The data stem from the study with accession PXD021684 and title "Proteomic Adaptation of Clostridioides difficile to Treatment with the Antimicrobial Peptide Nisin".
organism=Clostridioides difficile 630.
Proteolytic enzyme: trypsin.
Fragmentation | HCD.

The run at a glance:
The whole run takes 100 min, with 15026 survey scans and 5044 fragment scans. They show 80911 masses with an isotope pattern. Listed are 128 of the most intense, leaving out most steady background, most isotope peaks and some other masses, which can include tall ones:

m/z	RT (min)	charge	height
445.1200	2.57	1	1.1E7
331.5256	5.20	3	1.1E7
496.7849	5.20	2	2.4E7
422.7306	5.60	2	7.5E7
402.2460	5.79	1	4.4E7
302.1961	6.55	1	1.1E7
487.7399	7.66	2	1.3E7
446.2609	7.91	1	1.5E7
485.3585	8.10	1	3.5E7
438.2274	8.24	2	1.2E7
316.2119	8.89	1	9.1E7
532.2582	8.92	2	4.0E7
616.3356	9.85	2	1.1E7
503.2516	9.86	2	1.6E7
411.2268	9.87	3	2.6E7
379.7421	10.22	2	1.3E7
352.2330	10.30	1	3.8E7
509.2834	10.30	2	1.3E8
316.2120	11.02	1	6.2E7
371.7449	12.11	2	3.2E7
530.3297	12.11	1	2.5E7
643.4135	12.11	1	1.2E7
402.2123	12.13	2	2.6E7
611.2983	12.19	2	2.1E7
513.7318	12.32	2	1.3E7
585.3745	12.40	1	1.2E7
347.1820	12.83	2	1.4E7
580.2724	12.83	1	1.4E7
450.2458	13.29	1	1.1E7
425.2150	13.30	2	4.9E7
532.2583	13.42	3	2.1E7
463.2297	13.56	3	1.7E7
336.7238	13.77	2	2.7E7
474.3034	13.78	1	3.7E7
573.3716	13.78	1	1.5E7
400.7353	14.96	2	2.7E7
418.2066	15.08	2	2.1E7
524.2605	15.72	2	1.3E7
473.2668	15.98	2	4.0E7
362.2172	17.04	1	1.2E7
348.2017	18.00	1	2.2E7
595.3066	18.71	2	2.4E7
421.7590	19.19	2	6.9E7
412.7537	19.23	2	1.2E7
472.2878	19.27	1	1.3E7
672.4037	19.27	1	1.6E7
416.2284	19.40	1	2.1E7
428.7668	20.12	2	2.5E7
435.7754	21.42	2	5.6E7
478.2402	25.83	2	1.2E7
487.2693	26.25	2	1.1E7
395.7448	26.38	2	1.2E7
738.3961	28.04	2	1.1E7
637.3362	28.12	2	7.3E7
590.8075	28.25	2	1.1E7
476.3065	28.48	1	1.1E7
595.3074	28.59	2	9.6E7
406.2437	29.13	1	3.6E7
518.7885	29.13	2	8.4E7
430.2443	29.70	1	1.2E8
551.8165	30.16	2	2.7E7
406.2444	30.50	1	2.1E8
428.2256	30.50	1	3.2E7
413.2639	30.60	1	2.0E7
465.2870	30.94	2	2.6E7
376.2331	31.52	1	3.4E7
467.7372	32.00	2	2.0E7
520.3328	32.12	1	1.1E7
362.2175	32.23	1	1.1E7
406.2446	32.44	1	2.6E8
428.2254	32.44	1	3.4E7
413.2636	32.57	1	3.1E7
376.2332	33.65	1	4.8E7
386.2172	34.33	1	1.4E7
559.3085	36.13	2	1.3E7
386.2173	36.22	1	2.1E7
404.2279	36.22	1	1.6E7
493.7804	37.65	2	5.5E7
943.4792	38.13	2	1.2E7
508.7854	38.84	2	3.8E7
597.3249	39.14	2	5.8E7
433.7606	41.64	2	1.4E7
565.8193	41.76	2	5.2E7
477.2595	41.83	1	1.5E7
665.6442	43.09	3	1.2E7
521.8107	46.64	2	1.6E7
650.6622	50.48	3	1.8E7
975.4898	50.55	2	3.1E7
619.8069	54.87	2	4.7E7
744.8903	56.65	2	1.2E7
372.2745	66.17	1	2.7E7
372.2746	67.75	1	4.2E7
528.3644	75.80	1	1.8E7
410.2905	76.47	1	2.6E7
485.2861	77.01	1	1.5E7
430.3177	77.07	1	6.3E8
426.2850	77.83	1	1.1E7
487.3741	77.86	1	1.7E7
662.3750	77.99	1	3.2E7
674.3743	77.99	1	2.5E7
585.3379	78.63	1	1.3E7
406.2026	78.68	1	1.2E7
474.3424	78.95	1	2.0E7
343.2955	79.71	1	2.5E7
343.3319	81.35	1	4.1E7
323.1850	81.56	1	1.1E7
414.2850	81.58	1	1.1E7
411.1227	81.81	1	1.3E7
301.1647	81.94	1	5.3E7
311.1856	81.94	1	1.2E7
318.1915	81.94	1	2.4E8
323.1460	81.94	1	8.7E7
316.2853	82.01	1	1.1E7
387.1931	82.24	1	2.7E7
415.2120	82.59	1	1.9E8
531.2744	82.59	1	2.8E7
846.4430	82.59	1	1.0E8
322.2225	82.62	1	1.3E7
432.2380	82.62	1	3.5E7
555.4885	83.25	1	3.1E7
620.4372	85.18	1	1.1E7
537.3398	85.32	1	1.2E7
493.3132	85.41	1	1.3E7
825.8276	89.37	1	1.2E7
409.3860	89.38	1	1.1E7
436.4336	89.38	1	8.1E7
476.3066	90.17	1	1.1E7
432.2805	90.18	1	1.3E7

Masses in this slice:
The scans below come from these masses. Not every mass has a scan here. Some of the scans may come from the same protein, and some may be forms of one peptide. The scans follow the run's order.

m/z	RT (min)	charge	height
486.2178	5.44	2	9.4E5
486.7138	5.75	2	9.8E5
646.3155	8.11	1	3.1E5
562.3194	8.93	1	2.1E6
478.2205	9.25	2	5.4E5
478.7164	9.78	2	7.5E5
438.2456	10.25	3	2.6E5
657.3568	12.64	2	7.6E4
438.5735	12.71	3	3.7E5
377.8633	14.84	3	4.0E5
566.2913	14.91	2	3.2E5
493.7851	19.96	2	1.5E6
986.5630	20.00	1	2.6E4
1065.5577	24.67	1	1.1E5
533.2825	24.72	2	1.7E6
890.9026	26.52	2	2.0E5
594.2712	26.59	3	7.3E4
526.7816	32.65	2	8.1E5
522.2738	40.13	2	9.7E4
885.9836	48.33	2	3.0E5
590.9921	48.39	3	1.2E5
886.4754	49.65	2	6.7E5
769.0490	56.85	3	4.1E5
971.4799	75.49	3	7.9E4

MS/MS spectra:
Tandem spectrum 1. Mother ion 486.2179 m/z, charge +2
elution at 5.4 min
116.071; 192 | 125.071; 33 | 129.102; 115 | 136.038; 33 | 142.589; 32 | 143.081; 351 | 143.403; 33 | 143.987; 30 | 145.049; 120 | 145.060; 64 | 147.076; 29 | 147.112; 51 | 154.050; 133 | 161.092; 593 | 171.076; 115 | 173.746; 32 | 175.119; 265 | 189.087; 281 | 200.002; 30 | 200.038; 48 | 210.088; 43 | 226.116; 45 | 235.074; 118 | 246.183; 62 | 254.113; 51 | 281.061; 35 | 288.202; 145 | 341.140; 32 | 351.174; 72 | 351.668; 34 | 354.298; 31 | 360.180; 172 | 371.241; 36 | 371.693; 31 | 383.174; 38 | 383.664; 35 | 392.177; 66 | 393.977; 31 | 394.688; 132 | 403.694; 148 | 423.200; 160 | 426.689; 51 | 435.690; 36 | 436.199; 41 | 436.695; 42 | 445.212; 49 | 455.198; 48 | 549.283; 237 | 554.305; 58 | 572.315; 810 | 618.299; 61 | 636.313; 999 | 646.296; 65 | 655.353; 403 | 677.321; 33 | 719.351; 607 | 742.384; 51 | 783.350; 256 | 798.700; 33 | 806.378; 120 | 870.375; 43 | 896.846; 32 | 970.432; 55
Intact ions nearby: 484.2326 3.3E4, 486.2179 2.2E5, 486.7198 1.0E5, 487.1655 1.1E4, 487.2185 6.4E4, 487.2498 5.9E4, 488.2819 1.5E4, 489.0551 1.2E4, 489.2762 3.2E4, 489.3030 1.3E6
Interpreted peaks: [(175.119, "y1 +R"), (288.202, "y2 +L"), (549.283, "y4 +NM(ox)"), (636.313, "y5 +S"), (783.350, "y6 +M(ox)"), (392.177, "y6^2"), (870.375, "y7 +S"), (435.690, "y7^2"), (189.087, "b2 +TS"), (371.241, "y3-CH4SO"), (572.315, "y5-CH4SO"), (618.299, "y5-H2O"), (719.351, "y6-CH4SO"), (360.180, "y6-CH4SO^2"), (383.174, "y6-H2O^2"), (383.664, "y6-NH3^2"), (806.378, "y7-CH4SO"), (403.694, "y7-CH4SO^2"), (426.689, "y7-H2O^2"), (171.076, "b2-H2O"), (161.092, "a2")]
Peptide call: TSM(ox)SNM(ox)LR [secure]
Protein: Membrane protein (CD630_00300, Q18CB5)

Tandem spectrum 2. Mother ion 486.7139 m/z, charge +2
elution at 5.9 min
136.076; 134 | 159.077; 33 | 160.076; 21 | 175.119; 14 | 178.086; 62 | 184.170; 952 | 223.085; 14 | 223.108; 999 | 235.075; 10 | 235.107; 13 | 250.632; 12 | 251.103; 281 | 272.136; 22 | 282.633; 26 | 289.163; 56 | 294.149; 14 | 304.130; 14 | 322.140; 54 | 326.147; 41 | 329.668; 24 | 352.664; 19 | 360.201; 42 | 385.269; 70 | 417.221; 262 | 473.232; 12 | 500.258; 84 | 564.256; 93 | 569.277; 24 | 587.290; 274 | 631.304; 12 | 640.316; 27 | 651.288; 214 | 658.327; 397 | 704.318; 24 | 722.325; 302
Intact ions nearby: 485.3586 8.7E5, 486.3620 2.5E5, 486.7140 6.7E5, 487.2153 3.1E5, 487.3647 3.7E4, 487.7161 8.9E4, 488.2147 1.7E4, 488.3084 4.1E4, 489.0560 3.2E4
Interpreted peaks: [(175.119, "y1 +R"), (289.163, "y3 +GG"), (360.201, "y4 +A"), (417.221, "y5 +G"), (564.256, "y6 +M(ox)"), (282.633, "y6^2"), (651.288, "y7 +S"), (326.147, "y7^2"), (722.325, "y8 +A"), (251.103, "b2 +SY"), (322.140, "b3 +A"), (272.136, "y3-NH3"), (500.258, "y6-CH4SO"), (250.632, "y6-CH4SO^2"), (587.290, "y7-CH4SO"), (658.327, "y8-CH4SO"), (704.318, "y8-H2O"), (352.664, "y8-H2O^2"), (304.130, "b3-H2O"), (223.108, "a2"), (294.149, "a3"), (159.077, "internal AS"), (235.075, "internal SM(ox)"), (235.107, "internal YA"), (136.076, "immonium Y")]
Peptide call: SYASM(ox)GAGGR [secure]
Protein: Membrane protein (CD630_00300, Q18CB5)

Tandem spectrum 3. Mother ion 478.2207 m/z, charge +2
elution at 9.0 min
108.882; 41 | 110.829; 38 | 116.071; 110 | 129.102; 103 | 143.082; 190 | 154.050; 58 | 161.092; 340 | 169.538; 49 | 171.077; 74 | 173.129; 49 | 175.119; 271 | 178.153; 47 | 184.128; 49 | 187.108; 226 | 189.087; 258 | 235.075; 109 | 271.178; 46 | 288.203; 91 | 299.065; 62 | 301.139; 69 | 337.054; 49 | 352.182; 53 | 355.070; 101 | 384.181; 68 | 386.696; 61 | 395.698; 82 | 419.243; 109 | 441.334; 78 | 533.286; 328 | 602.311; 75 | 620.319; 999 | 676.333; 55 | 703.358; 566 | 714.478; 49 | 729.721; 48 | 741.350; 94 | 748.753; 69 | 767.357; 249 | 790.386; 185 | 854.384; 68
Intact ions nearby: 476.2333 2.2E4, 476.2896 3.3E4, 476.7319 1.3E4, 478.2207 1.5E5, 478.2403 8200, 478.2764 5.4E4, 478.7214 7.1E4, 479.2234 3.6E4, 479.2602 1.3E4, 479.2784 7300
Compared with scan 1, this peptide measures about 15.99 Da lighter. Recurring here: scan 1's b2, y1 and y2. Moved by the same mass, divided by the ion's charge: scan 1's y4 to 533.286, y5 to 620.319, y6 to 767.357, y6^2 to 384.181, y7 to 854.384.
Interpreted peaks: [(175.119, "y1 +R"), (288.203, "y2 +L"), (419.243, "y3 +M"), (533.286, "y4 +N"), (620.319, "y5 +S"), (767.357, "y6 +M(ox)"), (384.181, "y6^2"), (854.384, "y7 +S"), (189.087, "b2 +TS"), (271.178, "y2-NH3"), (602.311, "y5-H2O"), (703.358, "y6-CH4SO"), (352.182, "y6-CH4SO^2"), (790.386, "y7-CH4SO"), (171.077, "b2-H2O"), (161.092, "a2"), (235.075, "internal SM(ox)")]
Peptide call: TSM(ox)SNMLR [secure]
Protein: Membrane protein (CD630_00300, Q18CB5)

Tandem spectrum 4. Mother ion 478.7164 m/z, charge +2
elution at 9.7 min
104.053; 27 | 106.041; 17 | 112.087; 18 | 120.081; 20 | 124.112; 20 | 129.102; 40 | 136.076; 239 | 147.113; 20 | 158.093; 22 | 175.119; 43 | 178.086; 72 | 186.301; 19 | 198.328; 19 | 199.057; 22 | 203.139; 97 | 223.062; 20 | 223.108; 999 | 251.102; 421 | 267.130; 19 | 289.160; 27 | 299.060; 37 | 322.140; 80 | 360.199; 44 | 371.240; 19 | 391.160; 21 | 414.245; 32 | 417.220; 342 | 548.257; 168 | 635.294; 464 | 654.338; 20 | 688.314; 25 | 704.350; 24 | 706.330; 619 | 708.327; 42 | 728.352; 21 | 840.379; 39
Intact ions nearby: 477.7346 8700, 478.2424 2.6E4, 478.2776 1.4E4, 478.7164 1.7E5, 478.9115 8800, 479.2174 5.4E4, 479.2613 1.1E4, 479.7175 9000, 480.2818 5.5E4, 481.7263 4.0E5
Relative to scan 2, this peptide measures about 16.00 Da lighter. The peaks in common include scan 2's b2, b3, y1, y3, y4 and y5. Moved by the same mass: that scan's y6 to 548.257, y7 to 635.294, y8 to 706.330.
Interpreted peaks: [(175.119, "y1 +R"), (289.160, "y3 +GG"), (360.199, "y4 +A"), (417.220, "y5 +G"), (548.257, "y6 +M"), (635.294, "y7 +S"), (706.330, "y8 +A"), (251.102, "b2 +SY"), (322.140, "b3 +A"), (158.093, "y1-NH3"), (688.314, "y8-H2O"), (391.160, "b4-H2O"), (223.108, "a2"), (104.053, "immonium M"), (112.087, "immonium R-NH3"), (136.076, "immonium Y")]
Peptide call: SYASMGAGGR [secure]
Protein: Membrane protein (CD630_00300, Q18CB5)

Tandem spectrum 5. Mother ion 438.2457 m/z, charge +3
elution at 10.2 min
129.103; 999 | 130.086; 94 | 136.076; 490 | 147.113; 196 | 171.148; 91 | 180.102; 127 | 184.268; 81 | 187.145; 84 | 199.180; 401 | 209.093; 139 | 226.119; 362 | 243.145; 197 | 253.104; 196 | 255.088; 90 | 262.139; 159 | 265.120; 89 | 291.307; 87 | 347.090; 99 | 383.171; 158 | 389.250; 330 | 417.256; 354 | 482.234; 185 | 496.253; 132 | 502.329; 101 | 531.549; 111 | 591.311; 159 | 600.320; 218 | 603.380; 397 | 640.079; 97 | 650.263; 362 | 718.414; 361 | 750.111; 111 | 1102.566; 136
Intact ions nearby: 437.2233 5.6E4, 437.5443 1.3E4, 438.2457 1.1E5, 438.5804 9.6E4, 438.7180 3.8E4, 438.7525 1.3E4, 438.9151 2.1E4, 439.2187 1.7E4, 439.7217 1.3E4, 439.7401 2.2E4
Interpreted peaks: [(147.113, "y1 +K"), (389.250, "y3 +NK"), (502.329, "y4 +I"), (603.380, "y5 +T"), (718.414, "y6 +D"), (1102.566, "y10"), (600.320, "y11^2 +P"), (496.253, "b5"), (129.103, "y1-H2O"), (130.086, "y1-NH3"), (591.311, "y11-H2O^2"), (482.234, "internal PNGNV")]
Peptide call: IPNGNVDTINKK [secure]
Protein: Membrane protein (CD630_00300, Q18CB5)

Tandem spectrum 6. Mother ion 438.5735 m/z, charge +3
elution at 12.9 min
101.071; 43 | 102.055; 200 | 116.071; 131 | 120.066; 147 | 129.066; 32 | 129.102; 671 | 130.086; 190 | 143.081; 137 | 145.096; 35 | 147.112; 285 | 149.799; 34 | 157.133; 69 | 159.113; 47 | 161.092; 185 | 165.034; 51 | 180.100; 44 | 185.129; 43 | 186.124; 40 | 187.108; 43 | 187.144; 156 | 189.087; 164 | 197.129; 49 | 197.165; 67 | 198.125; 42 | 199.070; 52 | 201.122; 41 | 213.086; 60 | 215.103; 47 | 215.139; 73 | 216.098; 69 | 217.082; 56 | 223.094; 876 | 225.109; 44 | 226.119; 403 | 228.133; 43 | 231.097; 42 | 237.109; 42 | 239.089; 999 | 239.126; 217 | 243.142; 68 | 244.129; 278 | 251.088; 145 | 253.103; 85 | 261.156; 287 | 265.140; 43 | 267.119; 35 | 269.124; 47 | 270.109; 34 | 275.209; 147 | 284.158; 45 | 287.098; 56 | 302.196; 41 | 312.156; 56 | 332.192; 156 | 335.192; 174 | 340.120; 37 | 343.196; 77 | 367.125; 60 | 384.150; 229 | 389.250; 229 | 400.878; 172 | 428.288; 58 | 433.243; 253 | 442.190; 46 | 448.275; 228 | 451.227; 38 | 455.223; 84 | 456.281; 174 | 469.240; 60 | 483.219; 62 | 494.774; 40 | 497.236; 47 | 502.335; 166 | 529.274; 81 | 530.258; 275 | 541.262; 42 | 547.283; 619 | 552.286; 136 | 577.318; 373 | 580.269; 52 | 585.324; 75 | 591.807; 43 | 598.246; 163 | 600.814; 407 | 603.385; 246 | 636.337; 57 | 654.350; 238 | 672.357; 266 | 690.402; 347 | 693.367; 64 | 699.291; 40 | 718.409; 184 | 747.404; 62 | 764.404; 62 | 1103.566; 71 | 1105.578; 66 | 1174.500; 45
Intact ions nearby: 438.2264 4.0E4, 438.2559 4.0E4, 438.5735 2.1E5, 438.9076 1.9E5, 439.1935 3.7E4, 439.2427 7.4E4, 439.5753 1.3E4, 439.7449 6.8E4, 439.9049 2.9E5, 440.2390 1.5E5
Against scan 5, this peptide measures about 0.98 Da heavier. Recurring here: that scan's y1, y3, y4, y5 and y6. Shifted by that mass, divided by the ion's charge: scan 5's b5 to 497.236, y10 to 1103.566, y11^2 to 600.814.
Interpreted peaks: [(147.112, "y1 +K"), (275.209, "y2 +K"), (389.250, "y3 +N"), (502.335, "y4 +I"), (603.385, "y5 +T"), (302.196, "y5^2"), (718.409, "y6 +D"), (494.774, "y9^2 +GNV"), (1103.566, "y10 +N(deam)"), (552.286, "y10^2"), (600.814, "y11^2 +P"), (400.878, "y11^3"), (497.236, "b5"), (129.102, "y1-H2O"), (130.086, "y1-NH3"), (591.807, "y11-H2O^2"), (469.240, "a5")]
Peptide call: IPN(deam)GNVDTINKK [secure]
Protein: Membrane protein (CD630_00300, Q18CB5)

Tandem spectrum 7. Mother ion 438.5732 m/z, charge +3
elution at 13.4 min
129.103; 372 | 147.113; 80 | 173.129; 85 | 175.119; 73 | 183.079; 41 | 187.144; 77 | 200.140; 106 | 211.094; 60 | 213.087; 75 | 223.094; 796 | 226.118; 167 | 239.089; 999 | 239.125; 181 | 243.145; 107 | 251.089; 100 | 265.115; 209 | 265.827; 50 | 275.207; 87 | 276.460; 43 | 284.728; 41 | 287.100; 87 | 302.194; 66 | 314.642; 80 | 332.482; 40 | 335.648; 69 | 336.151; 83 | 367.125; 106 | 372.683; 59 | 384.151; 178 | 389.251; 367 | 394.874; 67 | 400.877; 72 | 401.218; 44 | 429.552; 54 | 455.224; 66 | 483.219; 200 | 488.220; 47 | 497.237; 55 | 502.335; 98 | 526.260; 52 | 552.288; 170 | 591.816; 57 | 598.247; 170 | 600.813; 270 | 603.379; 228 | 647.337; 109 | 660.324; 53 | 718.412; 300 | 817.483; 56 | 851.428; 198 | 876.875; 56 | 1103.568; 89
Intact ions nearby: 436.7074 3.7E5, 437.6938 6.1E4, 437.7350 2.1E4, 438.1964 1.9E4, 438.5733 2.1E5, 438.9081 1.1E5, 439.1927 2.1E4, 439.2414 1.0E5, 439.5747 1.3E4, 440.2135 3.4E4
The same precursor as scan 6. Shared peaks include scan 6's y4, y5, y5^2, y6, y10, y10^2, y11^2 and y11^3.
Interpreted peaks: [(147.113, "y1 +K"), (275.207, "y2 +K"), (389.251, "y3 +N"), (502.335, "y4 +I"), (603.379, "y5 +T"), (302.194, "y5^2"), (718.412, "y6 +D"), (817.483, "y7 +V"), (1103.568, "y10 +N(deam)GN"), (552.288, "y10^2"), (600.813, "y11^2 +P"), (400.877, "y11^3"), (497.237, "b5"), (129.103, "y1-H2O"), (591.816, "y11-H2O^2"), (287.100, "internal N(deam)GN"), (384.151, "internal PN(deam)GN"), (483.219, "internal PN(deam)GNV"), (598.247, "internal PN(deam)GNVD")]
Peptide call: IPN(deam)GNVDTINKK [probable]; alternatively IPNGN(deam)VDTINKK [outside chance]
The fragments leave the site open.
Protein: Membrane protein (CD630_00300, Q18CB5)

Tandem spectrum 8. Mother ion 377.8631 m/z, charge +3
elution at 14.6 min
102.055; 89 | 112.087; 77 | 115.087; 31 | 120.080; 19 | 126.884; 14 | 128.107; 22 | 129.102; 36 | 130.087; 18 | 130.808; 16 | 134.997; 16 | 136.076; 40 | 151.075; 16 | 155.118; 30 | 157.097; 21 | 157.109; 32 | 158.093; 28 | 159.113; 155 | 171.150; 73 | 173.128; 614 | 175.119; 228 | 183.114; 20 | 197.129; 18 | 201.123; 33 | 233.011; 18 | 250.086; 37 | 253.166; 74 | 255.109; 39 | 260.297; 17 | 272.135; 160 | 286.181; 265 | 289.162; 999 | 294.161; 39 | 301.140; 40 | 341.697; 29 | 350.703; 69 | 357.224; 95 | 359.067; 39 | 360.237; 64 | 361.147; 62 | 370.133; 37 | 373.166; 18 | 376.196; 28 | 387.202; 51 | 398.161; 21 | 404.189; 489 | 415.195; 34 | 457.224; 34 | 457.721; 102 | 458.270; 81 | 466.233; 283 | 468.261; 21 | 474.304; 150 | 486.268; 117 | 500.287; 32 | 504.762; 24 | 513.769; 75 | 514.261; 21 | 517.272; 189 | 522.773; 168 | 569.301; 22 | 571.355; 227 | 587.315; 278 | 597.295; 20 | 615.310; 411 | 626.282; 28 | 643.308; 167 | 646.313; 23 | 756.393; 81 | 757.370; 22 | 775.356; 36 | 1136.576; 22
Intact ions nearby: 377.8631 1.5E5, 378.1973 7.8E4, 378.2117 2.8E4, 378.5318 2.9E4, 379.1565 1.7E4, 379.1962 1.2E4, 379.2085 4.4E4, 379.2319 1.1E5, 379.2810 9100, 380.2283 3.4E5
Interpreted peaks: [(175.119, "y1 +R"), (289.162, "y2 +N"), (404.189, "y3 +D"), (517.272, "y4 +L"), (646.313, "y5 +E"), (775.356, "y6 +E"), (466.233, "y7^2 +R"), (522.773, "y8^2 +L"), (201.123, "b2 +SL"), (357.224, "b3 +R"), (486.268, "b4 +E"), (615.310, "b5 +E"), (157.109, "y1-H2O"), (158.093, "y1-NH3"), (272.135, "y2-NH3"), (457.224, "y7-H2O^2"), (457.721, "y7-NH3^2"), (513.769, "y8-H2O^2"), (514.261, "y8-NH3^2"), (183.114, "b2-H2O"), (468.261, "b4-H2O"), (597.295, "b5-H2O"), (173.128, "a2"), (458.270, "a4"), (587.315, "a5"), (415.195, "internal REE"), (102.055, "immonium E"), (112.087, "immonium R-NH3")]
Peptide call: SLREELDNR [secure]
Protein: Membrane protein (CD630_00300, Q18CB5)

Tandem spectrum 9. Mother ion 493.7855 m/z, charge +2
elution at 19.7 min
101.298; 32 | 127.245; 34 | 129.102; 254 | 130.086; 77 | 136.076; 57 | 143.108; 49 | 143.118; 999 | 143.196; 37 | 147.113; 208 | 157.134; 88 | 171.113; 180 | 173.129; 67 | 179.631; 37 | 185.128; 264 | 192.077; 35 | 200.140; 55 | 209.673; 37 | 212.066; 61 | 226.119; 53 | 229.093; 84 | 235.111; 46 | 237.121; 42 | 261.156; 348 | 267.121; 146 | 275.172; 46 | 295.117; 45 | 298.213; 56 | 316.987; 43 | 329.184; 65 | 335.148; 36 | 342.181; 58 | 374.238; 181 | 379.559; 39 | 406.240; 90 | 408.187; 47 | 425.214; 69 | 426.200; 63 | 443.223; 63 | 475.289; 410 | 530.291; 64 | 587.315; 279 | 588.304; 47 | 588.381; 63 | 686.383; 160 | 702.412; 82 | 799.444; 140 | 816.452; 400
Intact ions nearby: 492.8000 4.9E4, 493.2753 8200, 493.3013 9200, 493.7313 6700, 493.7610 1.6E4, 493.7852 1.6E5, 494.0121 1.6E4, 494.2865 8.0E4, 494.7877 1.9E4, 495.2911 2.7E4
Interpreted peaks: [(147.113, "y1 +K"), (261.156, "y2 +N"), (374.238, "y3 +I"), (475.289, "y4 +T"), (588.381, "y5 +L"), (702.412, "y6 +N"), (816.452, "y7 +N"), (171.113, "b2 +GI"), (129.102, "y1-H2O"), (130.086, "y1-NH3"), (799.444, "y7-NH3"), (143.118, "a2"), (229.093, "internal NN"), (329.184, "internal NLT"), (443.223, "internal NNLT")]
Peptide call: GINNLTINK [secure]
Protein: Membrane protein (CD630_00300, Q18CB5)
Likely interfering peptide: IAIVGPTGAGK (2+), giving b2 185.128, y3 275.172, b3 298.213, y6 530.291, y7 587.315, y8 686.383

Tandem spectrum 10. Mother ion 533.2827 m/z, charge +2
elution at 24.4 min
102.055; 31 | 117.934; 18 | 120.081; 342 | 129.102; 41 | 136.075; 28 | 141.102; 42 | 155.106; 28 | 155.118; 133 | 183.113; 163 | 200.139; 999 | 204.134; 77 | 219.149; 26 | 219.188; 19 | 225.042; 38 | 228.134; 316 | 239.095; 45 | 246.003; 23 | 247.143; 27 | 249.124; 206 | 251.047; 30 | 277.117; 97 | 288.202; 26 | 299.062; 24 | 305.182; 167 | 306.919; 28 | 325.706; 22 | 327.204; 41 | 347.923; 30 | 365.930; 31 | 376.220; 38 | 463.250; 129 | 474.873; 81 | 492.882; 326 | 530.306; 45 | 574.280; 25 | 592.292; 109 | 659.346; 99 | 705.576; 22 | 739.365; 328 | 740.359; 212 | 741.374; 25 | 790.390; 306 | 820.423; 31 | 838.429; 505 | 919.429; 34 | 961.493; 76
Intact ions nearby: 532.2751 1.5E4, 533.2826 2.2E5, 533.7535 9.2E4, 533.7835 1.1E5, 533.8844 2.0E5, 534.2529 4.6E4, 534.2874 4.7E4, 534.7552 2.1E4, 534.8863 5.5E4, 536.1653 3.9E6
Interpreted peaks: [(204.134, "y2 +GK"), (305.182, "y3 +T"), (376.220, "y4 +A"), (463.250, "y5 +S"), (592.292, "y6 +E"), (739.365, "y7 +F"), (838.429, "y8 +V"), (228.134, "b2 +NI"), (327.204, "b3 +V"), (129.102, "y1-H2O"), (574.280, "y6-H2O"), (820.423, "y8-H2O"), (200.139, "a2"), (219.149, "internal VF-CO"), (247.143, "internal VF"), (249.124, "internal FE-CO"), (277.117, "internal FE"), (102.055, "immonium E"), (120.081, "immonium F")]
Peptide call: NIVFESATGK [secure]
Protein: Membrane protein (CD630_00300, Q18CB5)

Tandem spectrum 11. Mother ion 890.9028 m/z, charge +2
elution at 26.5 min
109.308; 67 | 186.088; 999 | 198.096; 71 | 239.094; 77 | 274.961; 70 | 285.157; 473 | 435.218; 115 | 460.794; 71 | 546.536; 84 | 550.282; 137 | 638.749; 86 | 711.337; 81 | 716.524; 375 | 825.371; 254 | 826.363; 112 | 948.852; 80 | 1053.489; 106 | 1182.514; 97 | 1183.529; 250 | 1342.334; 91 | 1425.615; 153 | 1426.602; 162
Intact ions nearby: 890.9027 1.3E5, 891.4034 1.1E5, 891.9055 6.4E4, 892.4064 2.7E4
Interpreted peaks: [(435.218, "y4"), (711.337, "y6 +FE"), (825.371, "y7 +N"), (1053.489, "y9 +DI"), (1182.514, "y10 +E"), (1425.615, "y12 +NE"), (186.088, "b2 +AN"), (285.157, "b3 +V")]
Peptide call: ANVANEEDINFESSNK [secure]
Protein: Membrane protein (CD630_00300, Q18CB5)

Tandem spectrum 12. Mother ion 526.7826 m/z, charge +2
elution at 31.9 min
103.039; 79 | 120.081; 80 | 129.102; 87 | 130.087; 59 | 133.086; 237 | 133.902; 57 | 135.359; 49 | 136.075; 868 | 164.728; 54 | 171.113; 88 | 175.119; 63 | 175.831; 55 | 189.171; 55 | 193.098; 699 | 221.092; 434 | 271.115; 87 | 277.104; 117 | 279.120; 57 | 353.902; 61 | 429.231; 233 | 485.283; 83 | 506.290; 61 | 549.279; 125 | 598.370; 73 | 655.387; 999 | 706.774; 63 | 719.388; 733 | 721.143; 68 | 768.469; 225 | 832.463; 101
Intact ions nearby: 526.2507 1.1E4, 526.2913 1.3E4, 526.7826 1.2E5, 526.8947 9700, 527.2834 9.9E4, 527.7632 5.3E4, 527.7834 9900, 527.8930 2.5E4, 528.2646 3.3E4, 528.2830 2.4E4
Interpreted peaks: [(175.119, "y1 +R"), (549.279, "y4 +M(ox)NI"), (719.388, "y6 +GL"), (832.463, "y7 +I"), (221.092, "b2 +GY"), (485.283, "y4-CH4SO"), (598.370, "y5-CH4SO"), (655.387, "y6-CH4SO"), (768.469, "y7-CH4SO"), (193.098, "a2"), (171.113, "internal IG"), (136.075, "immonium Y")]
Peptide call: GYIGLM(ox)NIR [probable]
Protein: Membrane protein (CD630_00300, Q18CB5)

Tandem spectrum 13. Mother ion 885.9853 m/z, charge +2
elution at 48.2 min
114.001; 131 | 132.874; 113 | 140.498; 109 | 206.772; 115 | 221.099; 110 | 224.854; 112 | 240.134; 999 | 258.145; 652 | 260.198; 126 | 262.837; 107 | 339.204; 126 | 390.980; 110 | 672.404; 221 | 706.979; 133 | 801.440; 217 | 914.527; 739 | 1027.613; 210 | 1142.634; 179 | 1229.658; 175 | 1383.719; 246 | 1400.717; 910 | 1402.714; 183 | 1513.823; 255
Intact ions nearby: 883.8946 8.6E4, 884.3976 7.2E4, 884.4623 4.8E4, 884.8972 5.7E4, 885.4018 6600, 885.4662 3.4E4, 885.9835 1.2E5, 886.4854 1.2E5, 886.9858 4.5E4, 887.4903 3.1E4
Interpreted peaks: [(260.198, "y2 +IK"), (672.404, "y6"), (801.440, "y7 +E"), (914.527, "y8 +I"), (1027.613, "y9 +I"), (1142.634, "y10 +D"), (1229.658, "y11 +S"), (1400.717, "y13 +GN"), (1513.823, "y14 +L"), (258.145, "b3 +ASV"), (1383.719, "y13-NH3"), (240.134, "b3-H2O")]
Peptide call: ASVLGNSDIIENGQLIK [secure]
Protein: Membrane protein (CD630_00300, Q18CB5)

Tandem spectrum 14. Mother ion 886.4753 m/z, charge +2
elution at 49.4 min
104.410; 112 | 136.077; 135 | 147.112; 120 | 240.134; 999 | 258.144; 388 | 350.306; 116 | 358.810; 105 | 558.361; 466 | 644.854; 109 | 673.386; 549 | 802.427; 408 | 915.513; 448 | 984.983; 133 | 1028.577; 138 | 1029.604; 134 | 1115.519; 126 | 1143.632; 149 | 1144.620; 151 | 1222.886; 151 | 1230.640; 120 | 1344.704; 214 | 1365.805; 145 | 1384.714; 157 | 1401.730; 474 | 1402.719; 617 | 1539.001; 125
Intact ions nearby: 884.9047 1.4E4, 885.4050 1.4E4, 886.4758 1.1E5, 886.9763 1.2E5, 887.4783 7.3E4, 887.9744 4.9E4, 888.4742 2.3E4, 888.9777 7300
Relative to scan 13, the neutral mass is about 0.98 Da heavier. The peaks in common include scan 13's b3. Moved by the same mass: that scan's y6 to 673.386, y7 to 802.427, y8 to 915.513, y10 to 1143.632, y11 to 1230.640.
Interpreted peaks: [(147.112, "y1 +K"), (558.361, "y5"), (673.386, "y6 +N(deam)"), (802.427, "y7 +E"), (915.513, "y8 +I"), (1143.632, "y10 +DI"), (1230.640, "y11 +S"), (1344.704, "y12 +N"), (1401.730, "y13 +G"), (258.144, "b3 +ASV"), (1384.714, "y13-NH3"), (240.134, "b3-H2O")]
Peptide call: ASVLGNSDIIEN(deam)GQLIK [secure]
Protein: Membrane protein (CD630_00300, Q18CB5)

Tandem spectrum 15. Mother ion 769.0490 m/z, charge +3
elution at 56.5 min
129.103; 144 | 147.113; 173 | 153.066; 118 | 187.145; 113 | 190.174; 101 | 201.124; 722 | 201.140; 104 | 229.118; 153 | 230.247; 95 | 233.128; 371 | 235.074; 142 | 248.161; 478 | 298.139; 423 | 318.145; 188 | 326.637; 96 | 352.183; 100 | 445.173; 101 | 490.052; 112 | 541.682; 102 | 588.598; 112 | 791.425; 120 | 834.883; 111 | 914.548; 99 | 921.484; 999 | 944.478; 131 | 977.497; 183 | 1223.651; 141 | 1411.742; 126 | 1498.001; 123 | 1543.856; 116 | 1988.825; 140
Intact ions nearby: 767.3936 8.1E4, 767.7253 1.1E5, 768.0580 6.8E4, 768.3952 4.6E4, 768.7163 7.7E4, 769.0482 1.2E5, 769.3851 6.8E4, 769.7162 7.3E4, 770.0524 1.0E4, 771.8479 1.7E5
Interpreted peaks: [(147.113, "y1 +K"), (248.161, "y2 +T"), (1223.651, "y10"), (1411.742, "y12 +ST"), (791.425, "y14^2 +GI"), (921.484, "y16^2 +PY"), (229.118, "b2 +DL"), (129.103, "y1-H2O"), (298.139, "b3-H2O"), (445.173, "b4-H2O"), (201.124, "a2"), (235.074, "internal SM(ox)"), (318.145, "internal PYG")]
Peptide call: DLSM(ox)PYGISTDYDKLIVETK isolated at M+1 [probable]
Protein: Membrane protein (CD630_00300, Q18CB5)

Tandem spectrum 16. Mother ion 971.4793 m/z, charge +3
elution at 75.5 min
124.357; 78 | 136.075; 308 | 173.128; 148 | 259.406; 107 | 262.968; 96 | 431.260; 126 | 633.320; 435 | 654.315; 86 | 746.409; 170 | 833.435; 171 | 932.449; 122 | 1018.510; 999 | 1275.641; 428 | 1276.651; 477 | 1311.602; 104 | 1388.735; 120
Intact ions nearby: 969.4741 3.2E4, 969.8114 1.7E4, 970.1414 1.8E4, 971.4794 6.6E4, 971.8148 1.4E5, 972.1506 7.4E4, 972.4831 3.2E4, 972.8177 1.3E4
Interpreted peaks: [(431.260, "y4"), (633.320, "y6 +SD"), (746.409, "y7 +L"), (833.435, "y8 +S"), (1018.510, "y10 +GQ"), (1275.641, "y13 +GSL"), (1388.735, "y14 +L"), (932.449, "b8"), (654.315, "b6-NH3"), (173.128, "a2"), (136.075, "immonium Y"), (1276.651, "y13 iso1")]
Peptide call: SINENLNFGEYGSVLGSLGQSLSDNGLK [probable]
Protein: Membrane protein (CD630_00300, Q18CB5)

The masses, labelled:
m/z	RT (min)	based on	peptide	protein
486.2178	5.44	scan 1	TSM(ox)SNM(ox)LR	Membrane protein (Q18CB5)
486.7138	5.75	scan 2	SYASM(ox)GAGGR	Membrane protein (Q18CB5)
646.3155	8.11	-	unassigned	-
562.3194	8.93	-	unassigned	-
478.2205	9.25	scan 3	TSM(ox)SNMLR	Membrane protein (Q18CB5)
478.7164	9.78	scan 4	SYASMGAGGR	Membrane protein (Q18CB5)
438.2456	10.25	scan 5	IPNGNVDTINKK	Membrane protein (Q18CB5)
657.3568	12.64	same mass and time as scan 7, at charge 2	IPN(deam)GNVDTINKK (site uncertain)	Membrane protein (Q18CB5)
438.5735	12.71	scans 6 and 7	IPN(deam)GNVDTINKK	Membrane protein (Q18CB5)
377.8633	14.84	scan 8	SLREELDNR	Membrane protein (Q18CB5)
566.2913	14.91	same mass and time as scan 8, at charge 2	SLREELDNR	Membrane protein (Q18CB5)
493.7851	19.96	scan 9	GINNLTINK	Membrane protein (Q18CB5)
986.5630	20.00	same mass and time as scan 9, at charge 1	GINNLTINK	Membrane protein (Q18CB5)
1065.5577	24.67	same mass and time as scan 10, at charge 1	NIVFESATGK	Membrane protein (Q18CB5)
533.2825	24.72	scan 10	NIVFESATGK	Membrane protein (Q18CB5)
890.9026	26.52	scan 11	ANVANEEDINFESSNK	Membrane protein (Q18CB5)
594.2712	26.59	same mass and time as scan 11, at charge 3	ANVANEEDINFESSNK	Membrane protein (Q18CB5)
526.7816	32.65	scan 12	GYIGLM(ox)NIR	Membrane protein (Q18CB5)
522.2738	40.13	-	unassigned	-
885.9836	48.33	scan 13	ASVLGNSDIIENGQLIK	Membrane protein (Q18CB5)
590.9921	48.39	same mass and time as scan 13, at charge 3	ASVLGNSDIIENGQLIK	Membrane protein (Q18CB5)
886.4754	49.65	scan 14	ASVLGNSDIIEN(deam)GQLIK	Membrane protein (Q18CB5)
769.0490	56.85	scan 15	DLSM(ox)PYGISTDYDKLIVETK isolated at M+1	Membrane protein (Q18CB5)
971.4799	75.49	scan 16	SINENLNFGEYGSVLGSLGQSLSDNGLK	Membrane protein (Q18CB5)

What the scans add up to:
- Scans 1, 2, 3, 4, 5, 6, 7, 8, 9, 10, 11, 12, 13, 14, 15 and 16: 11 peptides of Membrane protein (CD630_00300, Q18CB5). These scans cover residues 42-49, 52-69, 79-104, 107-116, 120-173 and 188-219 of its 725 residues.